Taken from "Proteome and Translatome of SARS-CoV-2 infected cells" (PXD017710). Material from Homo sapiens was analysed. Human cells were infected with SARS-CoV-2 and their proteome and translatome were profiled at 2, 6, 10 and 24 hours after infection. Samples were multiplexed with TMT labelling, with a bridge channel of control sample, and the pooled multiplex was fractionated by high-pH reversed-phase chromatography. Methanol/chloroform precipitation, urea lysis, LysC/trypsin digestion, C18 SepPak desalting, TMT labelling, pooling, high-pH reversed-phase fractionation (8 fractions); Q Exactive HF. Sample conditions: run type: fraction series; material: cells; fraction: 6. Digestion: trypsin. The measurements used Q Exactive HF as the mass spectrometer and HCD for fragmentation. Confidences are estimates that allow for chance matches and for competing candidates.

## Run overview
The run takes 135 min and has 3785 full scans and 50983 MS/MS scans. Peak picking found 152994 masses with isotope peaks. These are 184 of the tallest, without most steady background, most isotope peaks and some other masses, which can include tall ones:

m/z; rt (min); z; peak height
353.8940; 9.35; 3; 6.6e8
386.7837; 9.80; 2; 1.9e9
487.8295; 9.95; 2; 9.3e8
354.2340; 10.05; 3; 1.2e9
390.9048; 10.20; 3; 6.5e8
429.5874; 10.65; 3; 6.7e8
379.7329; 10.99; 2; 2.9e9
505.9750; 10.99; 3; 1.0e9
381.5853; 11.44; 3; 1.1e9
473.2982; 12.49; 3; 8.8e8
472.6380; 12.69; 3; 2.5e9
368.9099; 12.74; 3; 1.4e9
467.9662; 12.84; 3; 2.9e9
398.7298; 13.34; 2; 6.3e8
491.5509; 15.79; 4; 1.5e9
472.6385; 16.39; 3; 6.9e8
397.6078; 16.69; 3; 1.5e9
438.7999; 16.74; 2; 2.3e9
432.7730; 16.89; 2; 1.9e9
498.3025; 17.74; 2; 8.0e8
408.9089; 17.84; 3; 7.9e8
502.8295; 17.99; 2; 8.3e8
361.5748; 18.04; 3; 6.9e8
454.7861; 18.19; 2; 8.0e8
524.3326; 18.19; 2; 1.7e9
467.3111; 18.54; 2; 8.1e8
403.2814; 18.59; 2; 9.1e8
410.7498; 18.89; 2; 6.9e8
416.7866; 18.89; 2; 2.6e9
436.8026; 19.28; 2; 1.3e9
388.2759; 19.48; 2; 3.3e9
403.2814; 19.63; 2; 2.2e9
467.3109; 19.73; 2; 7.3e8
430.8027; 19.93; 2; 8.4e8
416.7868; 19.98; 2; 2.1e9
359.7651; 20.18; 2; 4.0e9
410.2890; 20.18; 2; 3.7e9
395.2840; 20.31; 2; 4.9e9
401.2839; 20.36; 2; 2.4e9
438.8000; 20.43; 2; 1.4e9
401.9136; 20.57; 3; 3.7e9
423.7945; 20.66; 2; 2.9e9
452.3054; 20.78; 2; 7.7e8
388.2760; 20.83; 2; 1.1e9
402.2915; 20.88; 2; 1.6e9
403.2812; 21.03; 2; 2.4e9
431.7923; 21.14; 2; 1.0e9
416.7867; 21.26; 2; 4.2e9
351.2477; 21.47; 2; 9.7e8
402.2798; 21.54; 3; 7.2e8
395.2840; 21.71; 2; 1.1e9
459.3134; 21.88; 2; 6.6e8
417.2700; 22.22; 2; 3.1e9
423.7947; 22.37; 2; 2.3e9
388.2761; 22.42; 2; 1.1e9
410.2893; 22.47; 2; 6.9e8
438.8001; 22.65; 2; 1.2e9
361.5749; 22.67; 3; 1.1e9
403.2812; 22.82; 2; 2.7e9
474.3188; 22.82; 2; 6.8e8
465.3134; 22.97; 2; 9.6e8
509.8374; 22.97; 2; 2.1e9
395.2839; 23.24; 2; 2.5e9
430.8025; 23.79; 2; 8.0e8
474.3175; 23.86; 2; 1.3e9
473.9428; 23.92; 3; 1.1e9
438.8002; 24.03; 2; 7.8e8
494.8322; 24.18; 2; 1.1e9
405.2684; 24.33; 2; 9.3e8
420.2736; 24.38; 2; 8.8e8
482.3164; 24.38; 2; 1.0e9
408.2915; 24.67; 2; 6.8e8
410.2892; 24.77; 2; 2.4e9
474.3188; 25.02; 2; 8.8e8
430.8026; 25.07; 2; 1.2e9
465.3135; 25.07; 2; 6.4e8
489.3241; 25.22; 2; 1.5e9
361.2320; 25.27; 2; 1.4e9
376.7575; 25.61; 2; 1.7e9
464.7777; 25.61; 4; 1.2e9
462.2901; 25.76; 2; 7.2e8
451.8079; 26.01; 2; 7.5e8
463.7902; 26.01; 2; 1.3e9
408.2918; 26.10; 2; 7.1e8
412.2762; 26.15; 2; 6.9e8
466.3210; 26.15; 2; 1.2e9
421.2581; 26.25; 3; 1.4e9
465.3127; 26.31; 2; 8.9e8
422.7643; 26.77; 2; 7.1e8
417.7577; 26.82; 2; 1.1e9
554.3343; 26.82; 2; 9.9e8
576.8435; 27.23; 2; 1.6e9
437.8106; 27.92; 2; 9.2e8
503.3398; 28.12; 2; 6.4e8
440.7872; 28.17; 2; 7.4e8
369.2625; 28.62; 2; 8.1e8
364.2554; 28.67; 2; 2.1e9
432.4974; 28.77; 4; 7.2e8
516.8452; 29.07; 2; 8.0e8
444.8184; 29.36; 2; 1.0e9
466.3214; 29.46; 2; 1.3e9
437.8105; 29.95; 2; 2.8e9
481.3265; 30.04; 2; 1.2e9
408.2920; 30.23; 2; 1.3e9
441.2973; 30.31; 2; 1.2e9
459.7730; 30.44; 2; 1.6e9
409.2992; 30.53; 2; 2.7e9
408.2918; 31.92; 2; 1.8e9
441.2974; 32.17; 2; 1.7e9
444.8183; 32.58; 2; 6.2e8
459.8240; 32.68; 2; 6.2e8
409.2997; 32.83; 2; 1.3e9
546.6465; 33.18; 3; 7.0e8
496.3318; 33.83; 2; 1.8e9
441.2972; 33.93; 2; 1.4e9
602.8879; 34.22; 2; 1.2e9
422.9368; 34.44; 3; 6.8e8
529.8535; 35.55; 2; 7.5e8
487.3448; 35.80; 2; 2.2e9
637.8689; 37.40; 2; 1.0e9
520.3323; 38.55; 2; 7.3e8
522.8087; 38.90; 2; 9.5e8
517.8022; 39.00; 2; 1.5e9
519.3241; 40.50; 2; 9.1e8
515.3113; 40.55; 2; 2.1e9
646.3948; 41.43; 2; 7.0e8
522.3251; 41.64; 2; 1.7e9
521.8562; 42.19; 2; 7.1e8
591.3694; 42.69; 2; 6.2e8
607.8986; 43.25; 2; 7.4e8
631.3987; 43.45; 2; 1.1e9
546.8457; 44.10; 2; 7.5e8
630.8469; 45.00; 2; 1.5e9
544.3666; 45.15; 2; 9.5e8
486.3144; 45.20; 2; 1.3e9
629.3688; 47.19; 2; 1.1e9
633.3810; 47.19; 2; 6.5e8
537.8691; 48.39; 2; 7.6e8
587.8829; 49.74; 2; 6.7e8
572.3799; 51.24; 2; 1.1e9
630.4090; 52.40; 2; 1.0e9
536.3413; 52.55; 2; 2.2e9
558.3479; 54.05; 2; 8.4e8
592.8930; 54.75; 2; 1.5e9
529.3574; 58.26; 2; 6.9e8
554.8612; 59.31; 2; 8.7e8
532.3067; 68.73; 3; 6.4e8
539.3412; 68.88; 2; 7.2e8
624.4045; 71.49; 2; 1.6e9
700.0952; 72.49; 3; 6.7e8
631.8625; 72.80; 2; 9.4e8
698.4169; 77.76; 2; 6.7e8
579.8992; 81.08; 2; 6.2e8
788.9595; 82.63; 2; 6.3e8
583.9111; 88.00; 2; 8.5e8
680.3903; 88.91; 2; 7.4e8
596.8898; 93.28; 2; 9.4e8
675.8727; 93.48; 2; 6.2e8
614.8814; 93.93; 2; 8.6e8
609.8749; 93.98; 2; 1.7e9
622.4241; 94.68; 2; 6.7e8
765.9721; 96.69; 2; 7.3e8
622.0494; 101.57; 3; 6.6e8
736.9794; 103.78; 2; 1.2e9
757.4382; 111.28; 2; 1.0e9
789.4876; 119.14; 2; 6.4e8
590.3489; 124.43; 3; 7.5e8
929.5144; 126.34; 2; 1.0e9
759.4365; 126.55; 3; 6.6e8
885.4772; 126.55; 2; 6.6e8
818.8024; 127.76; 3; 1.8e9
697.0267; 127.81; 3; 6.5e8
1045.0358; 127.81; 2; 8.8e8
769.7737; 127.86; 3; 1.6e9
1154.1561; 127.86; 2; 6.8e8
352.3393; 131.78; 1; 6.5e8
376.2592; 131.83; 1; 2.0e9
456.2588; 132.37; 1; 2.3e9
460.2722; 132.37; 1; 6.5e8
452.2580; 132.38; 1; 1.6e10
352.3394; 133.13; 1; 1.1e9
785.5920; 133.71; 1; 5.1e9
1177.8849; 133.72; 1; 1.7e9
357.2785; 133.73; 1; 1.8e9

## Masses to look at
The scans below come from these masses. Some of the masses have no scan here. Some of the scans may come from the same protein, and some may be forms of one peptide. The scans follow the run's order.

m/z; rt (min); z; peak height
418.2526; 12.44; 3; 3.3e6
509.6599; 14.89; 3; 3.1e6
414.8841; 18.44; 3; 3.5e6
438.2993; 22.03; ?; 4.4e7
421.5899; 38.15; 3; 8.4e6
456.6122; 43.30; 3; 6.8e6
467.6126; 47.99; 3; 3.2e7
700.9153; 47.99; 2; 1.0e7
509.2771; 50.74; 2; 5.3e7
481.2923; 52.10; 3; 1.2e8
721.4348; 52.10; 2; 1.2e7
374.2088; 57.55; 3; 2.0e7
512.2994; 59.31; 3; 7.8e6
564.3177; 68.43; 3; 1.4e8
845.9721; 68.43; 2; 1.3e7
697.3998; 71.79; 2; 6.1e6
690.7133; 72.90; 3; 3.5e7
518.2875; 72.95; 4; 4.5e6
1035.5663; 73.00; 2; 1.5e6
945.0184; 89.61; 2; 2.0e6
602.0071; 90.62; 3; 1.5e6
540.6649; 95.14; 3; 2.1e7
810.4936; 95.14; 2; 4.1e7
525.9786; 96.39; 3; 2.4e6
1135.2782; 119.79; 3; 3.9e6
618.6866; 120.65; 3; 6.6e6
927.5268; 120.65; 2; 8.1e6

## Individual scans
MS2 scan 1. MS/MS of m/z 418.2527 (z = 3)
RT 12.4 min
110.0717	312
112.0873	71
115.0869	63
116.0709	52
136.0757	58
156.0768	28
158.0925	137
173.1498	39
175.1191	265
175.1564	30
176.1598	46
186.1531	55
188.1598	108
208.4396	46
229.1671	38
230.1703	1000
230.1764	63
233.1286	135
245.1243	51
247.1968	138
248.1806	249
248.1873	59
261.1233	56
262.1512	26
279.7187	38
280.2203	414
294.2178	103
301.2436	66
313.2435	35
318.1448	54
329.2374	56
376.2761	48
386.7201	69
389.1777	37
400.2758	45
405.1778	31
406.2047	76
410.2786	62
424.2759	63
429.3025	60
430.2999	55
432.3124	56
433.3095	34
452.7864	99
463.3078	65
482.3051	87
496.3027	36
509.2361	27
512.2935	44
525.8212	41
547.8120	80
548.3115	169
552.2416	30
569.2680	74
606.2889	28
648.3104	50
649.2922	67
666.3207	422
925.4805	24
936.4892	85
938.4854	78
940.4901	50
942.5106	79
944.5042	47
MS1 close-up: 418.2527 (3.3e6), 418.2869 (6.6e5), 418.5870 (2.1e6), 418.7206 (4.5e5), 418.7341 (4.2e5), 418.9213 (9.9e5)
Matched peaks: 175.12 y1 +R, 262.15 y2 +S, 406.20 y4 +GS, 569.27 y5 +Y, 666.32 y6 +P, 294.22 b1(2+) +[TMT6plex]-K[TMT6plex], 424.28 b3(2+) +PY, 452.79 b4(2+) +G, 496.30 b5(2+) +S, 158.09 y1-NH3, 245.12 y2-NH3, 389.18 y4-NH3, 552.24 y5-NH3, 648.31 y6-H2O, 649.29 y6-NH3, 318.14 int PYG, 405.18 int PYGS, 112.09 immonium R-NH3, 136.08 immonium Y, 230.17 tag ion
Sequence: [TMT6plex]-K[TMT6plex]PYGSSR
Certainty: near certain, 99%
Protein: Mitochondrial fission regulator 1 (MTFR1, Q15390)

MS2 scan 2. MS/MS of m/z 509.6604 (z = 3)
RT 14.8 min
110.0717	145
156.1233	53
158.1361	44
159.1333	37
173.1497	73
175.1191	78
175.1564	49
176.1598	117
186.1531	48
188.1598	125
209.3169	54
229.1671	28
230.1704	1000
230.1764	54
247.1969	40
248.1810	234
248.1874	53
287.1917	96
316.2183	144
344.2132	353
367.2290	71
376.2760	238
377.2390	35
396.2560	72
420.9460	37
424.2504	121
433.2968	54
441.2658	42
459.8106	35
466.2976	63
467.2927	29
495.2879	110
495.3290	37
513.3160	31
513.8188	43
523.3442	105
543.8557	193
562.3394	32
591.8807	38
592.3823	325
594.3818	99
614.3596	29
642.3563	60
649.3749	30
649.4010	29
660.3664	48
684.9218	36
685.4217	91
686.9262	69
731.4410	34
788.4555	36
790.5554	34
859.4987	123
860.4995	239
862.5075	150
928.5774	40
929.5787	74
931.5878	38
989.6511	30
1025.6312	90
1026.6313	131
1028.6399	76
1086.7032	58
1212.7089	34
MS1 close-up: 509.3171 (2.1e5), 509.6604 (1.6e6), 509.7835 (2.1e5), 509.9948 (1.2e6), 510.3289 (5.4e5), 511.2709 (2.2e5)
Matched peaks: 376.28 y1 +K[TMT6plex], 790.56 y3 +GK[TMT6plex], 459.81 y4(2+) +Q, 989.65 y5 +A, 495.33 y5(2+), 1086.70 y6 +P, 543.86 y6(2+), 592.38 y7(2+) +P, 344.21 b1 +[TMT6plex]-N, 441.27 b2 +P, 316.22 a1, 230.17 tag ion
Sequence: [TMT6plex]-NPPAQGK[TMT6plex]K[TMT6plex]
Certainty: near certain, 98%
Protein: RNA-binding protein 12 (RBM12, Q9NTZ6)

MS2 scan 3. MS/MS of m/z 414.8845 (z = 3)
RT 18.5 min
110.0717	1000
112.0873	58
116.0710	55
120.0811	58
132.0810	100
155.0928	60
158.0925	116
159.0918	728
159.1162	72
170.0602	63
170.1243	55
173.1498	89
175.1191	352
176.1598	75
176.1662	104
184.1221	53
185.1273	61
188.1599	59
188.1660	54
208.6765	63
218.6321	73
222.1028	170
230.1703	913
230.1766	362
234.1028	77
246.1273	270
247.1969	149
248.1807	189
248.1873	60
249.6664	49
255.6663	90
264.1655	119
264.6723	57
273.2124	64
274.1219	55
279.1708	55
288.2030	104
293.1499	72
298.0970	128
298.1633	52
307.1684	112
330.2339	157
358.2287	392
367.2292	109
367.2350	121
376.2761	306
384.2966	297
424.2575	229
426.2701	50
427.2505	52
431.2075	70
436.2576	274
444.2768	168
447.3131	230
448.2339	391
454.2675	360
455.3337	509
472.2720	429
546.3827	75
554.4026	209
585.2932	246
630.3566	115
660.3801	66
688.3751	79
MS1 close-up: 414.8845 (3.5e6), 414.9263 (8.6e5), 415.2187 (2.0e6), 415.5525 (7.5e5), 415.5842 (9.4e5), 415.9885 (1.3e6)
Matched peaks: 175.12 y1 +R, 288.20 y2 +L, 448.23 y3 +C[Carbamidomethyl], 585.29 y4 +H, 293.15 y4(2+), 358.23 b1 +[TMT6plex]-Q, 472.27 b2 +N, 158.09 y1-NH3, 431.21 y3-NH3, 330.23 a1, 444.28 a2, 630.36 a3, 246.13 int C[Carbamidomethyl]L-CO, 274.12 int C[Carbamidomethyl]L, 298.10 int HC[Carbamidomethyl], 110.07 immonium H, 112.09 immonium R-NH3, 159.09 immonium W, 230.17 tag ion
Sequence: [TMT6plex]-QNWHC[Carbamidomethyl]LR
Certainty: near certain, 99%
Protein: Serine/threonine-protein phosphatase 4 regulatory subunit 1 (PPP4R1, Q8TF05)

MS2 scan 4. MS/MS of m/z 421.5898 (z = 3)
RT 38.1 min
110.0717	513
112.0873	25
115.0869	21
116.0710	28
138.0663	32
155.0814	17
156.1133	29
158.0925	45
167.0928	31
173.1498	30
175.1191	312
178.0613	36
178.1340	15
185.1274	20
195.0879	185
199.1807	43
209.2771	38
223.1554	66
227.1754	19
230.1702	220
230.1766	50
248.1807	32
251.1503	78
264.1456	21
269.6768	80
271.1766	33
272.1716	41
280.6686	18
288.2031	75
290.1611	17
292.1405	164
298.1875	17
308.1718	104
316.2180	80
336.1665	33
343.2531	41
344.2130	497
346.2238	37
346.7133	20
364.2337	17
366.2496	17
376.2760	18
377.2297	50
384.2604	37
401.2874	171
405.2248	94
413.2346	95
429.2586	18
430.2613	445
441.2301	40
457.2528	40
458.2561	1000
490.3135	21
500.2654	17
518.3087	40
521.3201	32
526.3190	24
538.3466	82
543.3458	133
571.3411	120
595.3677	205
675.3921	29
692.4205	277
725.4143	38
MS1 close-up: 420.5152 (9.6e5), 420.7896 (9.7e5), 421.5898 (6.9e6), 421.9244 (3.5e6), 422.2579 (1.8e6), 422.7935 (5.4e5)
Matched peaks: 175.12 y1 +R, 288.20 y2 +L, 401.29 y3 +L, 538.35 y4 +H, 269.68 y4(2+), 595.37 y5 +G, 298.19 y5(2+), 692.42 y6 +P, 346.71 y6(2+), 344.21 b1 +[TMT6plex]-N, 458.26 b2 +N, 571.34 b3 +L, 725.41 b5 +PG, 158.09 y1-NH3, 271.18 y2-NH3, 384.26 y3-NH3, 521.32 y4-NH3, 675.39 y6-NH3, 441.23 b2-NH3, 316.22 a1, 430.26 a2, 543.35 a3, 155.08 int PG, 167.09 int GH-CO, 195.09 int GH, 199.18 int LL-CO, 223.16 int HL-CO, 227.18 int LL, 251.15 int HL, 292.14 int PGH, 308.17 int GHL, 364.23 int HLL, 405.22 int LPGH, 518.31 int PGHLL, 110.07 immonium H, 112.09 immonium R-NH3, 230.17 tag ion
Sequence: [TMT6plex]-NNLPGHLLR
Certainty: near certain, 99%
Protein: Nuclear pore complex protein Nup107 (NUP107, P57740)

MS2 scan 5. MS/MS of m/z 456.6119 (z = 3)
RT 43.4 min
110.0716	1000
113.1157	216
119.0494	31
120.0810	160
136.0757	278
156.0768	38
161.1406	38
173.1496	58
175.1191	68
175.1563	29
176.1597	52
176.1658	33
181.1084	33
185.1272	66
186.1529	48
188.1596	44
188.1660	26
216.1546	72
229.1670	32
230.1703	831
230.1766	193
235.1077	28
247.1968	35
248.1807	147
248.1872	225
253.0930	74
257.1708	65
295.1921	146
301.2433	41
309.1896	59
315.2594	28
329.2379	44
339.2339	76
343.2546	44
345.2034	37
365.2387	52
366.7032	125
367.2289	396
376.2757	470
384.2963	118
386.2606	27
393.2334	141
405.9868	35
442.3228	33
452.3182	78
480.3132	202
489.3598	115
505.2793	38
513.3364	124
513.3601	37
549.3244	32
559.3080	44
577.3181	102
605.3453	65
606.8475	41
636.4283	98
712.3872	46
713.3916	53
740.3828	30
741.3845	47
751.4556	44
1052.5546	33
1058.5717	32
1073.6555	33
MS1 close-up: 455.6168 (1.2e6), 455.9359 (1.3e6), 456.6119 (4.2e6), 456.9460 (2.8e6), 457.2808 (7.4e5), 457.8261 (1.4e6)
Matched peaks: 376.28 y1 +K[TMT6plex], 489.36 y2 +L, 636.43 y3 +F, 751.46 y4 +D, 367.23 b1 +[TMT6plex]-H, 480.31 b2 +L, 309.19 b3(2+) +H, 366.70 b4(2+) +D, 339.23 a1, 452.32 a2, 110.07 immonium H, 120.08 immonium F, 230.17 tag ion
Sequence: [TMT6plex]-HLHDFLK[TMT6plex]
Certainty: near certain, 99%
Protein: Serine/threonine-protein phosphatase 4 regulatory subunit 1 (PPP4R1, Q8TF05)

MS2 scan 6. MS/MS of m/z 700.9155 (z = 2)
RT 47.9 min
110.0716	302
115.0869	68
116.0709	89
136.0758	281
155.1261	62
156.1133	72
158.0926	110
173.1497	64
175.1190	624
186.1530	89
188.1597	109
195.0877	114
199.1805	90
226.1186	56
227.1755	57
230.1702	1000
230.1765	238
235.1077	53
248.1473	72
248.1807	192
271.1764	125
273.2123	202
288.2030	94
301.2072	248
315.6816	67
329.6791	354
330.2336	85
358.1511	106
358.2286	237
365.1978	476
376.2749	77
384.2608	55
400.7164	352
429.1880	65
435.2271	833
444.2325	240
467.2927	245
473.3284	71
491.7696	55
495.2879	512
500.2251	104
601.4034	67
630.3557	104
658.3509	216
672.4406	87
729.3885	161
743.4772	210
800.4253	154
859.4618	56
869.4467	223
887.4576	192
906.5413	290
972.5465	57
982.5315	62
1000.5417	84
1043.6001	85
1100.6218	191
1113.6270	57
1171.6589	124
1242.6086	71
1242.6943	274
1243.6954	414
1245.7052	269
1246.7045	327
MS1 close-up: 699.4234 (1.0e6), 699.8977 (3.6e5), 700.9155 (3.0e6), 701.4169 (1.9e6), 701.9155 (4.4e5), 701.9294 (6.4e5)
Matched peaks: 175.12 y1 +R, 288.20 y2 +I, 601.40 y5 +SII, 672.44 y6 +A, 743.48 y7 +A, 906.54 y8 +Y, 1043.60 y9 +H, 1100.62 y10 +G, 301.21 b1 +[TMT6plex]-A, 358.23 b2 +G, 495.29 b3 +H, 658.35 b4 +Y, 729.39 b5 +A, 365.20 b5(2+), 800.43 b6 +A, 400.72 b6(2+), 887.46 b7 +S, 444.23 b7(2+), 1000.54 b8 +I, 1113.63 b9 +I, 158.09 y1-NH3, 271.18 y2-NH3, 384.26 y3-NH3, 869.45 b7-H2O, 435.23 b7-H2O(2+), 982.53 b8-H2O, 491.77 b8-H2O(2+), 273.21 a1, 330.23 a2, 467.29 a3, 630.36 a4, 859.46 a7, 972.55 a8, 195.09 int GH, 199.18 int II-CO, 227.18 int II, 235.11 int YA, 358.15 int GHY, 429.19 int GHYA, 110.07 immonium H, 136.08 immonium Y, 230.17 tag ion
Sequence: [TMT6plex]-AGHYAASIIIR
Certainty: near certain, 99%
Protein: Adenosine kinase (ADK, P55263)

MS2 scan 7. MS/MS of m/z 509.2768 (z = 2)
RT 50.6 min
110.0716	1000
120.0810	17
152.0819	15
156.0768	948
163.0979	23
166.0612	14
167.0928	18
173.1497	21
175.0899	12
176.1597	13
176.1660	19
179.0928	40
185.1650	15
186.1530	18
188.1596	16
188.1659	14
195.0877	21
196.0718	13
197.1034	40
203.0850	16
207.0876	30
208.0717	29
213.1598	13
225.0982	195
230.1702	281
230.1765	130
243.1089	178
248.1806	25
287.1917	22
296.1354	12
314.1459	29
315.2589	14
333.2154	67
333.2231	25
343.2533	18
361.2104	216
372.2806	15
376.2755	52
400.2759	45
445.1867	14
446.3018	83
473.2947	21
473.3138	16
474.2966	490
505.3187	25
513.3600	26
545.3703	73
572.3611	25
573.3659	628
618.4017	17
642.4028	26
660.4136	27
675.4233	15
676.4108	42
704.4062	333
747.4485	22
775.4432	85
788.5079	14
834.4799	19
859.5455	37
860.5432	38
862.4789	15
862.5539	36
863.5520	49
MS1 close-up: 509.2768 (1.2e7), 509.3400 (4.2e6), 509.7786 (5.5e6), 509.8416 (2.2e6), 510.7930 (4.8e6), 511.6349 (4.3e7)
Matched peaks: 156.08 y1 +H, 243.11 y2 +S, 314.15 y3 +A, 445.19 y4 +M, 361.21 b1 +[TMT6plex]-M, 474.30 b2 +I, 573.37 b3 +V, 704.41 b4 +M, 775.44 b5 +A, 862.48 b6 +S, 225.10 y2-H2O, 296.14 y3-H2O, 333.22 a1, 446.30 a2, 545.37 a3, 676.41 a4, 747.45 a5, 834.48 a6, 175.09 int MA-CO, 185.17 int IV-CO, 203.09 int MA, 213.16 int IV, 110.07 immonium H, 230.17 tag ion
Sequence: [TMT6plex]-MIVMASH
Certainty: near certain, 98%
Protein: T-complex protein 1 subunit theta (CCT8, P50990)

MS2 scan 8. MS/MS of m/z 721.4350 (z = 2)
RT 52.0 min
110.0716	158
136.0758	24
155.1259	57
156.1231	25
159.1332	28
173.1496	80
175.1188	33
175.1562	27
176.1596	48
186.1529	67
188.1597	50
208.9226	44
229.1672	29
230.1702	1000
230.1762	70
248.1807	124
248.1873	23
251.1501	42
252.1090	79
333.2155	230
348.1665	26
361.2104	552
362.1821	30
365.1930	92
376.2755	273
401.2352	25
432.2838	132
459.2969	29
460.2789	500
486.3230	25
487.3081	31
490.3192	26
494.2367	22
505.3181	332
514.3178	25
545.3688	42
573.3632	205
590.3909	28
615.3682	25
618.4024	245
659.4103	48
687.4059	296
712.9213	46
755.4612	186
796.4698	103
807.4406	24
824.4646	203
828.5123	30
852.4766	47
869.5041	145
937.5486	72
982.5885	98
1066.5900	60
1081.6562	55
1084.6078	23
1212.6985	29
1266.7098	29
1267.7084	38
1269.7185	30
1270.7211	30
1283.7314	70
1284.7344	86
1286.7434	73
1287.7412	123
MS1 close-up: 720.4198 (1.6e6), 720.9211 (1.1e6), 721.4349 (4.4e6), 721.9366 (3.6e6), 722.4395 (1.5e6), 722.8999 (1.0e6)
Matched peaks: 376.28 y1 +K[TMT6plex], 505.32 y2 +E, 618.40 y3 +L, 755.46 y4 +H, 869.50 y5 +N, 982.59 y6 +I, 1081.66 y7 +V, 361.21 b1 +[TMT6plex]-M, 460.28 b2 +V, 573.36 b3 +I, 687.41 b4 +N, 824.46 b5 +H, 937.55 b6 +L, 1066.59 b7 +E, 487.31 y2-H2O, 852.48 y5-NH3, 807.44 b5-NH3, 333.22 a1, 432.28 a2, 545.37 a3, 659.41 a4, 796.47 a5, 712.92 prec-NH3(2+), 251.15 int HL, 252.11 int NH, 365.19 int INH, 494.24 int NHLE, 110.07 immonium H, 230.17 tag ion
Sequence: [TMT6plex]-MVINHLEK[TMT6plex]
Certainty: near certain, 99%
Protein: T-complex protein 1 subunit theta (CCT8, P50990)

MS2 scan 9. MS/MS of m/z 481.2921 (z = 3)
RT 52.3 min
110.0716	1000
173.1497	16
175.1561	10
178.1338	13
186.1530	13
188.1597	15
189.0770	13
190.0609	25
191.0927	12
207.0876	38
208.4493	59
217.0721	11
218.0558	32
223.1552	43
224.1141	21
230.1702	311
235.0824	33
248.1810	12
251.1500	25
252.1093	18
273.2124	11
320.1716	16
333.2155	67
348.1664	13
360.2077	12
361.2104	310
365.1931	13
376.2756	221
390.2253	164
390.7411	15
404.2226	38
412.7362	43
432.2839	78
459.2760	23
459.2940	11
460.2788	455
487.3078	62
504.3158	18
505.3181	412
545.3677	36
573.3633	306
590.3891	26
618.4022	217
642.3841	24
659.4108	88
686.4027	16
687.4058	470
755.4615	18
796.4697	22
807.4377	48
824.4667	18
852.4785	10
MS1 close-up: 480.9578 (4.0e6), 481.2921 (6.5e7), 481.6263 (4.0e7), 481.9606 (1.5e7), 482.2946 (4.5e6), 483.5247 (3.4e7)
The same neutral mass as scan 8, in a different charge state and at about the same time. The peaks in common include scan 8's b2, b3, b4, b5, y1, y2, y3 and y4.
Matched peaks: 376.28 y1 +K[TMT6plex], 505.32 y2 +E, 618.40 y3 +L, 755.46 y4 +H, 361.21 b1 +[TMT6plex]-M, 460.28 b2 +V, 573.36 b3 +I, 687.41 b4 +N, 824.47 b5 +H, 412.74 b5(2+), 487.31 y2-H2O, 852.48 y5-NH3, 807.44 b5-NH3, 404.22 b5-NH3(2+), 333.22 a1, 432.28 a2, 545.37 a3, 659.41 a4, 796.47 a5, 223.16 int HL-CO, 224.11 int NH-CO, 251.15 int HL, 252.11 int NH, 365.19 int INH, 110.07 immonium H, 230.17 tag ion
Sequence: [TMT6plex]-MVINHLEK[TMT6plex]
Certainty: near certain, 99%
Protein: T-complex protein 1 subunit theta (CCT8, P50990)

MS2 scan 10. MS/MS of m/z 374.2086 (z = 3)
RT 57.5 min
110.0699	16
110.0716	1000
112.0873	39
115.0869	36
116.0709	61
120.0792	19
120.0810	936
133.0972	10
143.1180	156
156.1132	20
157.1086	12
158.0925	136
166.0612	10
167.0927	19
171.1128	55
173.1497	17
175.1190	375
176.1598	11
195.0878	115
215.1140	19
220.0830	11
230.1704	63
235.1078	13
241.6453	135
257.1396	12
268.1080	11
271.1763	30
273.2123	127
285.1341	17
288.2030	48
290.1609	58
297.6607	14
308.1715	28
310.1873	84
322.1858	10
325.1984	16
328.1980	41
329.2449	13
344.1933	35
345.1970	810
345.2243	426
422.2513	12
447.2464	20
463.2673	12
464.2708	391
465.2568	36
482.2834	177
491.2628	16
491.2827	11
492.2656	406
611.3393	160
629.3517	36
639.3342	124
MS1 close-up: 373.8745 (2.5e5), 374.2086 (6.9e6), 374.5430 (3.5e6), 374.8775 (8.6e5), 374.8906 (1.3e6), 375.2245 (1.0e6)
Matched peaks: 175.12 y1 +R, 288.20 y2 +L, 345.22 y3 +G, 482.28 y4 +H, 241.65 y4(2+), 629.35 y5 +F, 345.20 b1 +[TMT6plex]-D, 492.27 b2 +F, 639.33 b3 +F, 157.11 y1-H2O, 158.09 y1-NH3, 271.18 y2-NH3, 328.20 y3-NH3, 465.26 y4-NH3, 464.27 a2, 611.34 a3, 143.12 int GL-CO, 167.09 int HG-CO, 171.11 int GL, 195.09 int HG, 257.14 int FH-CO, 285.13 int FH, 308.17 int HGL, 110.07 immonium H, 112.09 immonium R-NH3, 120.08 immonium F, 230.17 tag ion
Sequence: [TMT6plex]-DFFHGLR
Certainty: near certain, 99%
Protein: RNA-binding protein 12 (RBM12, Q9NTZ6)

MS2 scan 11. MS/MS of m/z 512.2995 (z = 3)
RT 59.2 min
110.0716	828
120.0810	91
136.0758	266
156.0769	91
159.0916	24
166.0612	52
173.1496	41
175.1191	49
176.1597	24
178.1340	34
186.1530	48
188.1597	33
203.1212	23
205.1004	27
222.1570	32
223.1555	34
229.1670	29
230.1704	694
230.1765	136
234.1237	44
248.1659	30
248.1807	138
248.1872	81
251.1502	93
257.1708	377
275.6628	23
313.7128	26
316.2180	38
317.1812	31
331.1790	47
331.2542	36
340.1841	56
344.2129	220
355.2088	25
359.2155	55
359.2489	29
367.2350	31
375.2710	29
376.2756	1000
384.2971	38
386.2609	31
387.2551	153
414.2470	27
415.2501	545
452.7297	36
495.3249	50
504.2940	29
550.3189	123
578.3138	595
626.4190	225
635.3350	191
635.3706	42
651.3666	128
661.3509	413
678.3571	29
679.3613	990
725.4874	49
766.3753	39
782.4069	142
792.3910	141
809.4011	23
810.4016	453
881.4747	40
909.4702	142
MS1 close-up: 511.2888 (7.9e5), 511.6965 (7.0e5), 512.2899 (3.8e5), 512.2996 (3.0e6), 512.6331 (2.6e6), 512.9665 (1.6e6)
Matched peaks: 376.28 y1 +K[TMT6plex], 257.17 y2(2+) +H, 626.42 y3 +L, 313.71 y3(2+), 725.49 y4 +V, 344.21 b1 +[TMT6plex]-N, 415.25 b2 +A, 578.31 b3 +Y, 679.36 b4 +T, 810.40 b5 +M, 909.47 b6 +V, 359.25 y1-NH3, 495.32 y2-H2O, 661.35 b4-H2O, 792.39 b5-H2O, 316.22 a1, 387.26 a2, 550.32 a3, 651.37 a4, 782.41 a5, 881.47 a6, 223.16 int LH-CO, 251.15 int LH, 110.07 immonium H, 136.08 immonium Y, 230.17 tag ion
Sequence: [TMT6plex]-NAYTMVLHK[TMT6plex]
Certainty: near certain, 99%
Protein: Cullin-3 (CUL3, Q13618)

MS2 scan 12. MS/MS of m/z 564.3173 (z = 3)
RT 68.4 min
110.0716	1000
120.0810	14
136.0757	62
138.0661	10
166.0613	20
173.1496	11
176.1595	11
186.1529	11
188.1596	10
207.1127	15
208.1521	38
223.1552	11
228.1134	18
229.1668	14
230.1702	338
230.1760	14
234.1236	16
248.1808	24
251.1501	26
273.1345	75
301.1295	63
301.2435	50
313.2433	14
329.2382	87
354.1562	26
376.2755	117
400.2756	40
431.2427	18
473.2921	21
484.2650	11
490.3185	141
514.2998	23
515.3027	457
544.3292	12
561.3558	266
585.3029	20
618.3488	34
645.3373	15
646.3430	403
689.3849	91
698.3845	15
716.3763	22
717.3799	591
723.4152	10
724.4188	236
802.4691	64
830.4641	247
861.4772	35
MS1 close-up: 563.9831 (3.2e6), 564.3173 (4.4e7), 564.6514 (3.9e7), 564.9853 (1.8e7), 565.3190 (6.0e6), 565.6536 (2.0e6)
Matched peaks: 376.28 y1 +K[TMT6plex], 490.32 y2 +N, 561.36 y3 +A, 724.42 y4 +Y, 861.48 y5 +H, 431.24 y5(2+), 329.24 b1 +[TMT6plex]-V, 400.28 b2 +A, 515.30 b3 +D, 646.34 b4 +M, 717.38 b5 +A, 830.46 b6 +L, 484.27 b7(2+) +H, 473.29 y2-NH3, 544.33 y3-NH3, 301.24 a1, 618.35 a4, 689.38 a5, 802.47 a6, 223.16 int LH-CO, 251.15 int LH, 273.13 int HY-CO, 301.13 int HY, 110.07 immonium H, 136.08 immonium Y, 230.17 tag ion
Sequence: [TMT6plex]-VADMALHYANK[TMT6plex]
Certainty: near certain, 99%
Protein: T-complex protein 1 subunit theta (CCT8, P50990)

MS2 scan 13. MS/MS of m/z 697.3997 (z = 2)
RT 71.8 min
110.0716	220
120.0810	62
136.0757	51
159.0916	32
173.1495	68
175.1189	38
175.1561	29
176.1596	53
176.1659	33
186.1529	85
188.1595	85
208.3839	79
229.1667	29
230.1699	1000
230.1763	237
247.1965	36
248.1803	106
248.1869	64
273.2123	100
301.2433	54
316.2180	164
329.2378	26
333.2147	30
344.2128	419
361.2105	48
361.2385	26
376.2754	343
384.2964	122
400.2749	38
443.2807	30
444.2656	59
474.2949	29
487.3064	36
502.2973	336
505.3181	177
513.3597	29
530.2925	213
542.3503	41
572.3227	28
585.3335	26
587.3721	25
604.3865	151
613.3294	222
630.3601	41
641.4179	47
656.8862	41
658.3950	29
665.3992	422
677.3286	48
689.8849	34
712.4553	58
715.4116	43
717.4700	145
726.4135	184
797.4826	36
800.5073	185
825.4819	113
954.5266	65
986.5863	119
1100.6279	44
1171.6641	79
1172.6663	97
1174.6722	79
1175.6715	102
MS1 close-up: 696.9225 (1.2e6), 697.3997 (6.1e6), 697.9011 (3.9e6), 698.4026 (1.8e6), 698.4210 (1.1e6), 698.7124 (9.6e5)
Matched peaks: 376.28 y1 +K[TMT6plex], 505.32 y2 +E, 604.39 y3 +V, 717.47 y4 +L, 344.21 b1 +[TMT6plex]-N, 530.29 b2 +W, 677.33 b3 +M[Oxidation], 487.31 y2-H2O, 800.51 y5-CH4SO, 986.59 y6-CH4SO, 613.33 b3-CH4SO, 726.41 b4-CH4SO, 825.48 b5-CH4SO, 954.53 b6-CH4SO, 316.22 a1, 502.30 a2, 665.40 prec-CH4SO(2+), 159.09 immonium W, 230.17 tag ion
Sequence: [TMT6plex]-NWM[Oxidation]LVEK[TMT6plex]
Certainty: near certain, 99%
Protein: Adenosine kinase (ADK, P55263)

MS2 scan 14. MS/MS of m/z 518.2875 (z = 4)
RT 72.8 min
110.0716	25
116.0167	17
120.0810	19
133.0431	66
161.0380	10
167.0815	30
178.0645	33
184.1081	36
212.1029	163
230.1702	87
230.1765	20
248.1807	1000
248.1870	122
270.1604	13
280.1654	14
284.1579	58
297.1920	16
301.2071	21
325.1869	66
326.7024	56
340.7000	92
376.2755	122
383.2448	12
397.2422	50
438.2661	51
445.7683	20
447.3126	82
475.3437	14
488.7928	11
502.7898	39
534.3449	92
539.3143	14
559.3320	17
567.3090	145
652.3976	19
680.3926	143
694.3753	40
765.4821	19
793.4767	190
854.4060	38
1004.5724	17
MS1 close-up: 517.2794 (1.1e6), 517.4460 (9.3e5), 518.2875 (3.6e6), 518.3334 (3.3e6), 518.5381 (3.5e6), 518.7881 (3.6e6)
Matched peaks: 376.28 y1 +K[TMT6plex], 447.31 y2 +A, 534.34 y3 +S, 694.38 y4 +C[Carbamidomethyl], 854.41 y5 +C[Carbamidomethyl], 301.21 b1 +[TMT6plex]-A, 438.27 b2 +H, 567.31 b3 +E, 284.16 b3(2+), 680.39 b4 +I, 340.70 b4(2+), 793.48 b5 +L, 397.24 b5(2+), 445.77 b6(2+) +P, 1004.57 b7 +N, 502.79 b7(2+), 559.33 b8(2+) +L, 539.31 a3, 652.40 a4, 765.48 a5, 184.11 int PN-CO, 212.10 int PN, 325.19 int LPN, 110.07 immonium H, 133.04 immonium C(cam), 230.17 tag ion
Sequence: [TMT6plex]-AHEILPNLVC[Carbamidomethyl]C[Carbamidomethyl]SAK[TMT6plex]
Certainty: near certain, 99%
Protein: T-complex protein 1 subunit theta (CCT8, P50990)

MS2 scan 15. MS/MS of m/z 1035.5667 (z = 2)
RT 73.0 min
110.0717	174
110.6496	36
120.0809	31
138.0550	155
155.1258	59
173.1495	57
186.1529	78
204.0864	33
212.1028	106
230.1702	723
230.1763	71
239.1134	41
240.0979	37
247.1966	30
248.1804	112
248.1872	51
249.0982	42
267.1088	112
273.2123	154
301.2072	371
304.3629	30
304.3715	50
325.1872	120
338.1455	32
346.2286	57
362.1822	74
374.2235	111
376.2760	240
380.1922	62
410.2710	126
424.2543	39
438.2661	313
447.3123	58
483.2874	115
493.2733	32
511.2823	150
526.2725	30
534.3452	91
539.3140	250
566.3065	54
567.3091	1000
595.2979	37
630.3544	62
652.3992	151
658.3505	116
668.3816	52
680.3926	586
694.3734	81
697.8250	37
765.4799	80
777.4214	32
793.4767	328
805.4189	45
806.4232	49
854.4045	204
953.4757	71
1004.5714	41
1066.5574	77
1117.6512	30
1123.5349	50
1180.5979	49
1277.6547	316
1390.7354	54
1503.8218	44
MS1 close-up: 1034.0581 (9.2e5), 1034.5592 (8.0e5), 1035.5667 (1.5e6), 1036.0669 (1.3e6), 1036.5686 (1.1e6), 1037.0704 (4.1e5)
The same neutral mass as scan 14, at another charge and at about the same time. The peaks in common include scan 14's b4, b5, b7, y1, y2, y3, y4 and y5.
Matched peaks: 376.28 y1 +K[TMT6plex], 447.31 y2 +A, 534.35 y3 +S, 694.37 y4 +C[Carbamidomethyl], 854.40 y5 +C[Carbamidomethyl], 953.48 y6 +V, 1066.56 y7 +L, 1180.60 y8 +N, 1277.65 y9 +P, 1390.74 y10 +L, 1503.82 y11 +I, 301.21 b1 +[TMT6plex]-A, 438.27 b2 +H, 567.31 b3 +E, 680.39 b4 +I, 793.48 b5 +L, 1004.57 b7 +PN, 1117.65 b8 +L, 273.21 a1, 410.27 a2, 539.31 a3, 652.40 a4, 765.48 a5, 212.10 int PN, 239.11 int HE-CO, 249.10 int HE-H2O, 267.11 int HE, 325.19 int LPN, 362.18 int HEI-H2O, 380.19 int HEI, 424.25 int PNLV, 493.27 int HEIL, 110.07 immonium H, 230.17 tag ion
Sequence: [TMT6plex]-AHEILPNLVC[Carbamidomethyl]C[Carbamidomethyl]SAK[TMT6plex]
Certainty: near certain, 99%
Protein: T-complex protein 1 subunit theta (CCT8, P50990)
Probably co-isolated: [TMT6plex]-GSHFFPGNNVIYEK[TMT6plex], 2+, precursor 1034.06. Ions: 374.22 b2, 511.28 b3, 658.35 b4, 668.38 y3, 805.42 b5

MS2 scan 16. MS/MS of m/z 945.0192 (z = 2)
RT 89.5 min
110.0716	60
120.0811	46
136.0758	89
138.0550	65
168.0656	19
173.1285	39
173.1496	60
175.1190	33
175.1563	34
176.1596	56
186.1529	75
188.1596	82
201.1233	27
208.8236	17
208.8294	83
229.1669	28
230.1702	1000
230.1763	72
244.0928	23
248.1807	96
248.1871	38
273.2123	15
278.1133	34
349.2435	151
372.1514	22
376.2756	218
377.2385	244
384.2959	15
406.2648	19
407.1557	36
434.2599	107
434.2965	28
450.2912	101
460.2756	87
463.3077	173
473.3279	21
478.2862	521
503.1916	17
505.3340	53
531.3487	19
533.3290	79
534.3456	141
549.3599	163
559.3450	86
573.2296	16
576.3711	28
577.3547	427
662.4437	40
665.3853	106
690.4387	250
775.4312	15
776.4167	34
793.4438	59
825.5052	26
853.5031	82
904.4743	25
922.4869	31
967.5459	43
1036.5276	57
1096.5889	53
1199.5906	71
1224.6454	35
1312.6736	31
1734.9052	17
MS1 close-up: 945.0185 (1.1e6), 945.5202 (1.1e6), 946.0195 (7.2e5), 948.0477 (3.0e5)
Matched peaks: 376.28 y1 +K[TMT6plex], 463.31 y2 +S, 534.35 y3 +A, 665.39 y4 +M, 793.44 y5 +Q, 922.49 y6 +E, 1036.53 y7 +N, 1199.59 y8 +Y, 1312.67 y9 +I, 377.24 b1 +[TMT6plex]-F, 478.29 b2 +T, 577.35 b3 +V, 690.44 b4 +I, 853.50 b5 +Y, 967.55 b6 +N, 1096.59 b7 +E, 1224.65 b8 +Q, 775.43 y5-H2O, 776.42 y5-NH3, 904.47 y6-H2O, 460.28 b2-H2O, 559.35 b3-H2O, 349.24 a1, 450.29 a2, 549.36 a3, 662.44 a4, 825.51 a5, 173.13 int TV-CO, 201.12 int TV, 244.09 int NE, 278.11 int YN, 372.15 int NEQ, 407.16 int YNE, 503.19 int NEQM, 120.08 immonium F, 136.08 immonium Y, 230.17 tag ion
Sequence: [TMT6plex]-FTVIYNEQMASK[TMT6plex]
Certainty: near certain, 99%
Protein: Thiol S-methyltransferase TMT1A (TMT1A, Q9H8H3)

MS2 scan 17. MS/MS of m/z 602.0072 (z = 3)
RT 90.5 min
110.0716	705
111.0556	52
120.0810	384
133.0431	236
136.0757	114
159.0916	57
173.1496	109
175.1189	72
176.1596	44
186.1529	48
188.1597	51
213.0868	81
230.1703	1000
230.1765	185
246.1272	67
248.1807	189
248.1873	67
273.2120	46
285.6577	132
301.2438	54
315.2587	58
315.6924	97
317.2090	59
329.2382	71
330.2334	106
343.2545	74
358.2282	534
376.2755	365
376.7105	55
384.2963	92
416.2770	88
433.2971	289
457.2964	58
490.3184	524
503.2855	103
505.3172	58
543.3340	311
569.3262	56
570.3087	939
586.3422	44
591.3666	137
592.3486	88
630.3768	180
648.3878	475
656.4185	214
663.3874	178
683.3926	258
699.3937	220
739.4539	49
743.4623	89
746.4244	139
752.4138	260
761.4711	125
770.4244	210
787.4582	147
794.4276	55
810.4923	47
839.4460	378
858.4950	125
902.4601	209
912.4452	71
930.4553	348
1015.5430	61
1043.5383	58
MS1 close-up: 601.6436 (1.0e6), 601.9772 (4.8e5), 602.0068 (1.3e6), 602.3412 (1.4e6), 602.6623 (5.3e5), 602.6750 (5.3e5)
Matched peaks: 376.28 y1 +K[TMT6plex], 433.30 y2 +G, 490.32 y3 +G, 591.37 y4 +T, 648.39 y5 +G, 761.47 y6 +L, 358.23 b1 +[TMT6plex]-Q, 570.31 b3 +PD, 683.39 b4 +I, 770.42 b5 +S, 930.46 b6 +C[Carbamidomethyl], 1043.54 b7 +I, 630.38 y5-H2O, 315.69 y5-H2O(2+), 743.46 y6-H2O, 752.41 b5-H2O, 912.45 b6-H2O, 330.23 a1, 902.46 a6, 1015.54 a7, 213.09 int PD, 133.04 immonium C(cam), 230.17 tag ion
Sequence: [TMT6plex]-QPDISC[Carbamidomethyl]ILGTGGK[TMT6plex]
Certainty: near certain, 99%
Protein: Nuclear pore complex protein Nup107 (NUP107, P57740)

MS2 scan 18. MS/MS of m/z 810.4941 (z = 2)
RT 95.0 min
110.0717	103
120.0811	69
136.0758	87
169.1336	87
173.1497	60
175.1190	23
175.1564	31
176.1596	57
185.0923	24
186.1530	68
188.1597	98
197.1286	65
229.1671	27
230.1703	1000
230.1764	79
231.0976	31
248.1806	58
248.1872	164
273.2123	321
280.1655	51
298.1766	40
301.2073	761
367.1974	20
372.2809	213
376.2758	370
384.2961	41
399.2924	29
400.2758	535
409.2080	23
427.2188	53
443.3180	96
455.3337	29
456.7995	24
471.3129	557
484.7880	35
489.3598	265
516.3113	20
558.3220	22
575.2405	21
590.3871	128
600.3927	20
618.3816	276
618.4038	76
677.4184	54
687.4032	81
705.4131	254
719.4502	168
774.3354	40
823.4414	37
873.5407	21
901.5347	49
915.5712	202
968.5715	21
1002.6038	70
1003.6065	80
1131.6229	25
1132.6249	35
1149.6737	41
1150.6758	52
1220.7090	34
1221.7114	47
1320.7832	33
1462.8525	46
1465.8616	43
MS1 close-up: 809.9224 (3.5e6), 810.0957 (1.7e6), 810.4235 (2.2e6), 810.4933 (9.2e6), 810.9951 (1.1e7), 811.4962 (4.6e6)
Matched peaks: 376.28 y1 +K[TMT6plex], 489.36 y2 +L, 618.40 y3 +E, 719.45 y4 +T, 915.57 y6 +PV, 1002.60 y7 +S, 1149.67 y8 +F, 1220.71 y9 +A, 301.21 b1 +[TMT6plex]-A, 400.28 b2 +V, 471.31 b3 +A, 618.38 b4 +F, 705.41 b5 +S, 901.53 b7 +PV, 1131.62 b9 +TE, 600.39 y3-H2O, 687.40 b5-H2O, 273.21 a1, 372.28 a2, 443.32 a3, 590.39 a4, 677.42 a5, 873.54 a7, 169.13 int PV-CO, 185.09 int SP, 197.13 int PV, 231.10 int TE, 280.17 int PVT-H2O, 298.18 int PVT, 427.22 int PVTE, 120.08 immonium F, 230.17 tag ion, 1003.61 y7 M+1, 1132.62 b9 M+1, 1150.68 y8 M+1, 1221.71 y9 M+1
Sequence: [TMT6plex]-AVAFSPVTELK[TMT6plex]
Certainty: near certain, 99%
Protein: ATP-dependent 6-phosphofructokinase, liver type (PFKL, P17858)

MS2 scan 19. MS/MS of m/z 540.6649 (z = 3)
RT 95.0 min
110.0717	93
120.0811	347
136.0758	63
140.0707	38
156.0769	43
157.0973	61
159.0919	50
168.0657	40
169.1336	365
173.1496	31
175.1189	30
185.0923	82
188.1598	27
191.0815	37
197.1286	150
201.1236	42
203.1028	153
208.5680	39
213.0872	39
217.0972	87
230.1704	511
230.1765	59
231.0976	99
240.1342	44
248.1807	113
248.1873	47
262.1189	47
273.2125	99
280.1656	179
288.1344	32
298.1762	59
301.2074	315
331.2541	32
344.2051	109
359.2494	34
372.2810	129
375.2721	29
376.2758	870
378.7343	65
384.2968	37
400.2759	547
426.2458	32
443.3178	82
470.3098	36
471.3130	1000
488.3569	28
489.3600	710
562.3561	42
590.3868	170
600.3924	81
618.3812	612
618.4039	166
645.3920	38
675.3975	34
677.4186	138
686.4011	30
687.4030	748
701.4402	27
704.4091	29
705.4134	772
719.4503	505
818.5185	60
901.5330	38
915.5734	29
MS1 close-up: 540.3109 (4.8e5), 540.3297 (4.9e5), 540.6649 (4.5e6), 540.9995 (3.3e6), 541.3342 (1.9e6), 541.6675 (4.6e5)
Same neutral mass as scan 18, at another charge and at about the same time. Shared peaks include that scan's b4, b5, b7, y1, y2, y3, y4 and y6.
Matched peaks: 376.28 y1 +K[TMT6plex], 489.36 y2 +L, 618.40 y3 +E, 719.45 y4 +T, 818.52 y5 +V, 915.57 y6 +P, 301.21 b1 +[TMT6plex]-A, 400.28 b2 +V, 471.31 b3 +A, 618.38 b4 +F, 705.41 b5 +S, 901.53 b7 +PV, 359.25 y1-NH3, 600.39 y3-H2O, 701.44 y4-H2O, 687.40 b5-H2O, 273.21 a1, 372.28 a2, 443.32 a3, 590.39 a4, 677.42 a5, 157.10 int SP-CO, 169.13 int PV-CO, 185.09 int SP, 197.13 int PV, 201.12 int VT, 203.10 int TE-CO, 213.09 int TE-H2O, 231.10 int TE, 280.17 int PVT-H2O, 298.18 int PVT, 120.08 immonium F, 230.17 tag ion
Sequence: [TMT6plex]-AVAFSPVTELK[TMT6plex]
Certainty: near certain, 99%
Protein: ATP-dependent 6-phosphofructokinase, liver type (PFKL, P17858)

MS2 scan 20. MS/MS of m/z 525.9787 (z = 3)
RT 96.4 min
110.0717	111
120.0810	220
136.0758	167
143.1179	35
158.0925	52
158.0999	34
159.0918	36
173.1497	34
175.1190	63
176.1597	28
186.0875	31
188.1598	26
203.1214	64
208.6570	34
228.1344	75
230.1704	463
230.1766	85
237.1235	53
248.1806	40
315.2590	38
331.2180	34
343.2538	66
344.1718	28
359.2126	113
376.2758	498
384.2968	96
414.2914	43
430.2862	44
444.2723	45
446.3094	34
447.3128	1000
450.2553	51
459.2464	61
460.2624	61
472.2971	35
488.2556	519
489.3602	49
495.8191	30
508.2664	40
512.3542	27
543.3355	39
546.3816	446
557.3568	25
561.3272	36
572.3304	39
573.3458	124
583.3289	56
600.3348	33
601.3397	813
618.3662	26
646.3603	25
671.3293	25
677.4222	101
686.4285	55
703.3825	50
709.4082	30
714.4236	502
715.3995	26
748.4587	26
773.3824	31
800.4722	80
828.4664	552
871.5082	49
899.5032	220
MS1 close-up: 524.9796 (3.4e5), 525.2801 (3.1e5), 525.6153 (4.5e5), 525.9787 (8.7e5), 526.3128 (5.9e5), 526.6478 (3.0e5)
Matched peaks: 376.28 y1 +K[TMT6plex], 447.31 y2 +A, 546.38 y3 +V, 677.42 y4 +M, 748.46 y5 +A, 359.21 b1 +[TMT6plex]-E, 488.26 b2 +E, 601.34 b3 +L, 714.42 b4 +L, 828.47 b5 +N, 899.50 b6 +A, 430.29 y2-NH3, 583.33 b3-H2O, 331.22 a1, 460.26 a2, 573.35 a3, 686.43 a4, 800.47 a5, 871.51 a6, 158.09 int NA-CO, 186.09 int NA, 228.13 int LN, 230.17 tag ion
Sequence: [TMT6plex]-EELLNAMVAK[TMT6plex]
Certainty: near certain, 99%
Protein: Isoform 3 of Coronin-7 (CORO7, P57737-3) (or a close relative)

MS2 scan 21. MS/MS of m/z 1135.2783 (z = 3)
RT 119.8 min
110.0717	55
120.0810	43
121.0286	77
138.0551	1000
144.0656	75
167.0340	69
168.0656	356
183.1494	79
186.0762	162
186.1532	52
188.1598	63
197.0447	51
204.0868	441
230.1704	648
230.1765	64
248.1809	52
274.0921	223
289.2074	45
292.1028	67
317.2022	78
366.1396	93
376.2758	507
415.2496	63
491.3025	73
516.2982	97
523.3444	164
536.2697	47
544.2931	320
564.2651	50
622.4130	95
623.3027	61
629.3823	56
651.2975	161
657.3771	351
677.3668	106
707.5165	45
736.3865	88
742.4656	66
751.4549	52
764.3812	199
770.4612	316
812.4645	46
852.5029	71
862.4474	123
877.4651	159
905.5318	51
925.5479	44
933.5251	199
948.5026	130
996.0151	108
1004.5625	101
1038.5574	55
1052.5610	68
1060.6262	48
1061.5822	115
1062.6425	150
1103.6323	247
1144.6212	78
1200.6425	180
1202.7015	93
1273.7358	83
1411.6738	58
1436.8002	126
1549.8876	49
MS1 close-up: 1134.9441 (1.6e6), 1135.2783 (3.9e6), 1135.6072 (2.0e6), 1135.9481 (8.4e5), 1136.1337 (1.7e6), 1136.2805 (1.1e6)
Matched peaks: 376.28 y1 +K[TMT6plex], 491.30 y2 +D, 677.37 y4 +GE, 862.45 y6 +GQ, 1200.64 y9 +PLQ, 317.20 b1 +[TMT6plex]-S, 564.27 b3 +SC[Carbamidomethyl], 651.30 b4 +S, 764.38 b5 +L, 877.47 b6 +I, 948.50 b7 +A, 1411.67 b11, 996.02 b17(2+), 1052.56 b18(2+) +I, 289.21 a1, 536.27 a3, 623.30 a4, 736.39 a5, 120.08 immonium F, 230.17 tag ion
Sequence: [TMT6plex]-SSC[Carbamidomethyl]SLIAFNSDRPGVLGIVPLQGQGEDK[TMT6plex] via the M+1 peak
Certainty: near certain, 99%
Protein: Isoform 3 of Coronin-7 (CORO7, P57737-3) (or a close relative)

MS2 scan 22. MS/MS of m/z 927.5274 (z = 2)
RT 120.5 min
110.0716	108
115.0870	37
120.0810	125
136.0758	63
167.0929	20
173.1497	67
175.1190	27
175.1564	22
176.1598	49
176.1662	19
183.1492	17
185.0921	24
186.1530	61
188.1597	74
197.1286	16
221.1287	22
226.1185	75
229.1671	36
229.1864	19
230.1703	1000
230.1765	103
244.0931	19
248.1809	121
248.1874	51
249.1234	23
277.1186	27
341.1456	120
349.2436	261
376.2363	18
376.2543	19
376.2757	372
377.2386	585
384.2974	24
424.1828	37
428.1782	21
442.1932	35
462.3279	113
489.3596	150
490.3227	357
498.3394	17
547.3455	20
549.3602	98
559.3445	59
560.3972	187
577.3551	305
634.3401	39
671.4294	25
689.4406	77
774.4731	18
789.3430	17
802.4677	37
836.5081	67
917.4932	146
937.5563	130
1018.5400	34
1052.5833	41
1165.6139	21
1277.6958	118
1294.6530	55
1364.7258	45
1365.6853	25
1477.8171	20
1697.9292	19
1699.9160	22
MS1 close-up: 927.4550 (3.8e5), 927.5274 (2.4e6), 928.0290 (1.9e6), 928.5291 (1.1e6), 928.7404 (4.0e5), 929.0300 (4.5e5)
Matched peaks: 376.28 y1 +K[TMT6plex], 489.36 y2 +L, 560.40 y3 +A, 689.44 y4 +E, 836.51 y5 +F, 937.56 y6 +T, 1052.58 y7 +D, 1277.70 y9 +PQ, 1364.73 y10 +S, 1477.82 y11 +L, 377.24 b1 +[TMT6plex]-F, 490.32 b2 +L, 577.36 b3 +S, 802.47 b5 +PQ, 917.49 b6 +D, 1018.54 b7 +T, 1165.61 b8 +F, 1294.65 b9 +E, 1365.69 b10 +A, 671.43 y4-H2O, 559.34 b3-H2O, 349.24 a1, 462.33 a2, 549.36 a3, 774.47 a5, 185.09 int SP, 221.13 int TF-CO, 226.12 int PQ, 244.09 int QD, 249.12 int TF, 277.12 int FE, 341.15 int PQD, 428.18 int SPQD, 442.19 int PQDT, 120.08 immonium F, 230.17 tag ion
Sequence: [TMT6plex]-FLSPQDTFEALK[TMT6plex]
Certainty: near certain, 99%
Protein: RNA-binding protein 12 (RBM12, Q9NTZ6)

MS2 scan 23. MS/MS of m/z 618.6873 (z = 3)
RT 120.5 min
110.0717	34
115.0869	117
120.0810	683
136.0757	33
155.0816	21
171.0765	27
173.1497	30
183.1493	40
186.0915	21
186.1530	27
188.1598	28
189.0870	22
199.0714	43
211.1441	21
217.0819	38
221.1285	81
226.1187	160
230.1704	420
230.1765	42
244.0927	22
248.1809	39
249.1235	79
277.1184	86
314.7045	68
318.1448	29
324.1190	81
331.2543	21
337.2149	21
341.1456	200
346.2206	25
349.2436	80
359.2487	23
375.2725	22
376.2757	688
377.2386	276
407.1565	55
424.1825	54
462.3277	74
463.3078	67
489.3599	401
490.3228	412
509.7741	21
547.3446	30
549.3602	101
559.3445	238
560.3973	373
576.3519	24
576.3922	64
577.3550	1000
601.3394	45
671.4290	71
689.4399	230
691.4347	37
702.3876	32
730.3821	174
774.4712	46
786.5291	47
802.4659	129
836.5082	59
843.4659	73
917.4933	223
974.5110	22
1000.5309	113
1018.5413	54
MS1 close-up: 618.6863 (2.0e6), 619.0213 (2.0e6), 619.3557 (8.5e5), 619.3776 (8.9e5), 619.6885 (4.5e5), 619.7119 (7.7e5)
Same neutral mass as scan 22, at another charge and at about the same time. The peaks in common include that scan's b5, b6, b7, y1, y2, y3, y4 and y5.
Matched peaks: 376.28 y1 +K[TMT6plex], 489.36 y2 +L, 560.40 y3 +A, 689.44 y4 +E, 836.51 y5 +F, 377.24 b1 +[TMT6plex]-F, 490.32 b2 +L, 577.36 b3 +S, 802.47 b5 +PQ, 917.49 b6 +D, 1018.54 b7 +T, 359.25 y1-NH3, 671.43 y4-H2O, 559.34 b3-H2O, 1000.53 b7-H2O, 349.24 a1, 462.33 a2, 549.36 a3, 774.47 a5, 189.09 int DT-CO, 199.07 int DT-H2O, 217.08 int DT, 221.13 int TF-CO, 226.12 int PQ, 244.09 int QD, 249.12 int TF, 277.12 int FE, 341.15 int PQD, 120.08 immonium F, 230.17 tag ion
Sequence: [TMT6plex]-FLSPQDTFEALK[TMT6plex]
Certainty: near certain, 99%
Protein: RNA-binding protein 12 (RBM12, Q9NTZ6)

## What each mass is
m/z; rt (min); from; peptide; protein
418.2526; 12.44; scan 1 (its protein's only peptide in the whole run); [TMT6plex]-K[TMT6plex]PYGSSR; MTFR1 (rests on one peptide)
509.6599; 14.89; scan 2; [TMT6plex]-NPPAQGK[TMT6plex]K[TMT6plex]; RBM12
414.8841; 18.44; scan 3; [TMT6plex]-QNWHC[Carbamidomethyl]LR; PPP4R1
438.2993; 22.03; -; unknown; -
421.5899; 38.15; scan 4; [TMT6plex]-NNLPGHLLR; NUP107
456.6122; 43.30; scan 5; [TMT6plex]-HLHDFLK[TMT6plex]; PPP4R1
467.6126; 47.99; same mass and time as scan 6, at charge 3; [TMT6plex]-AGHYAASIIIR; ADK
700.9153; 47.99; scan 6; [TMT6plex]-AGHYAASIIIR; ADK
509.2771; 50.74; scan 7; [TMT6plex]-MIVMASH; CCT8
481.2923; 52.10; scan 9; [TMT6plex]-MVINHLEK[TMT6plex]; CCT8
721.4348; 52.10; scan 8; [TMT6plex]-MVINHLEK[TMT6plex]; CCT8
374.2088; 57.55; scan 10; [TMT6plex]-DFFHGLR; RBM12
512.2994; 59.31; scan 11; [TMT6plex]-NAYTMVLHK[TMT6plex]; CUL3
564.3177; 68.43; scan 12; [TMT6plex]-VADMALHYANK[TMT6plex]; CCT8
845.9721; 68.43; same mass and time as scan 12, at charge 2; [TMT6plex]-VADMALHYANK[TMT6plex]; CCT8
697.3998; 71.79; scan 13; [TMT6plex]-NWM[Oxidation]LVEK[TMT6plex]; ADK
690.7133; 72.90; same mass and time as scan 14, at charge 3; [TMT6plex]-AHEILPNLVC[Carbamidomethyl]C[Carbamidomethyl]SAK[TMT6plex]; CCT8
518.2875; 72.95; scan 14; [TMT6plex]-AHEILPNLVC[Carbamidomethyl]C[Carbamidomethyl]SAK[TMT6plex]; CCT8
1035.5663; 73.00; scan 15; [TMT6plex]-AHEILPNLVC[Carbamidomethyl]C[Carbamidomethyl]SAK[TMT6plex]; CCT8
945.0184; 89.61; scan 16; [TMT6plex]-FTVIYNEQMASK[TMT6plex]; TMT1A
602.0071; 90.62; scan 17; [TMT6plex]-QPDISC[Carbamidomethyl]ILGTGGK[TMT6plex]; NUP107
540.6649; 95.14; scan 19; [TMT6plex]-AVAFSPVTELK[TMT6plex]; PFKL
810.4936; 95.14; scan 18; [TMT6plex]-AVAFSPVTELK[TMT6plex]; PFKL
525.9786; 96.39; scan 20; [TMT6plex]-EELLNAMVAK[TMT6plex]; CORO7 (or a close relative)
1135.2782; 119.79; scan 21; [TMT6plex]-SSC[Carbamidomethyl]SLIAFNSDRPGVLGIVPLQGQGEDK[TMT6plex] via the M+1 peak; CORO7 (or a close relative)
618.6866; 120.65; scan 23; [TMT6plex]-FLSPQDTFEALK[TMT6plex]; RBM12
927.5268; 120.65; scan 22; [TMT6plex]-FLSPQDTFEALK[TMT6plex]; RBM12

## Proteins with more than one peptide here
- Scans 2, 10, 22 and 23: 3 peptides of RNA-binding protein 12 (RBM12, Q9NTZ6). These scans cover residues 322-328, 350-361 and 630-637 of its 932 residues.
- Scans 3 and 5: 2 peptides of Serine/threonine-protein phosphatase 4 regulatory subunit 1 (PPP4R1, Q8TF05). These scans cover residues 659-665 and 724-730 of its 950 residues.
- Scans 4 and 17: 2 peptides of Nuclear pore complex protein Nup107 (NUP107, P57740). These scans cover residues 73-85 and 540-548 of its 925 residues.
- Scans 6 and 13: 2 peptides of Adenosine kinase (ADK, P55263). These scans cover residues 172-178 and 339-349 of its 362 residues.
- Scans 7, 8, 9, 12, 14 and 15: 4 peptides of T-complex protein 1 subunit theta (CCT8, P50990). These scans cover residues 55-62, 85-91, 139-152 and 297-307 of its 548 residues.
- Scans 20 and 21: 2 peptides of Isoform 3 of Coronin-7 (CORO7, P57737-3). These scans cover residues 40-67 and 894-903 of its 1048 residues. Each could also come from a close relative.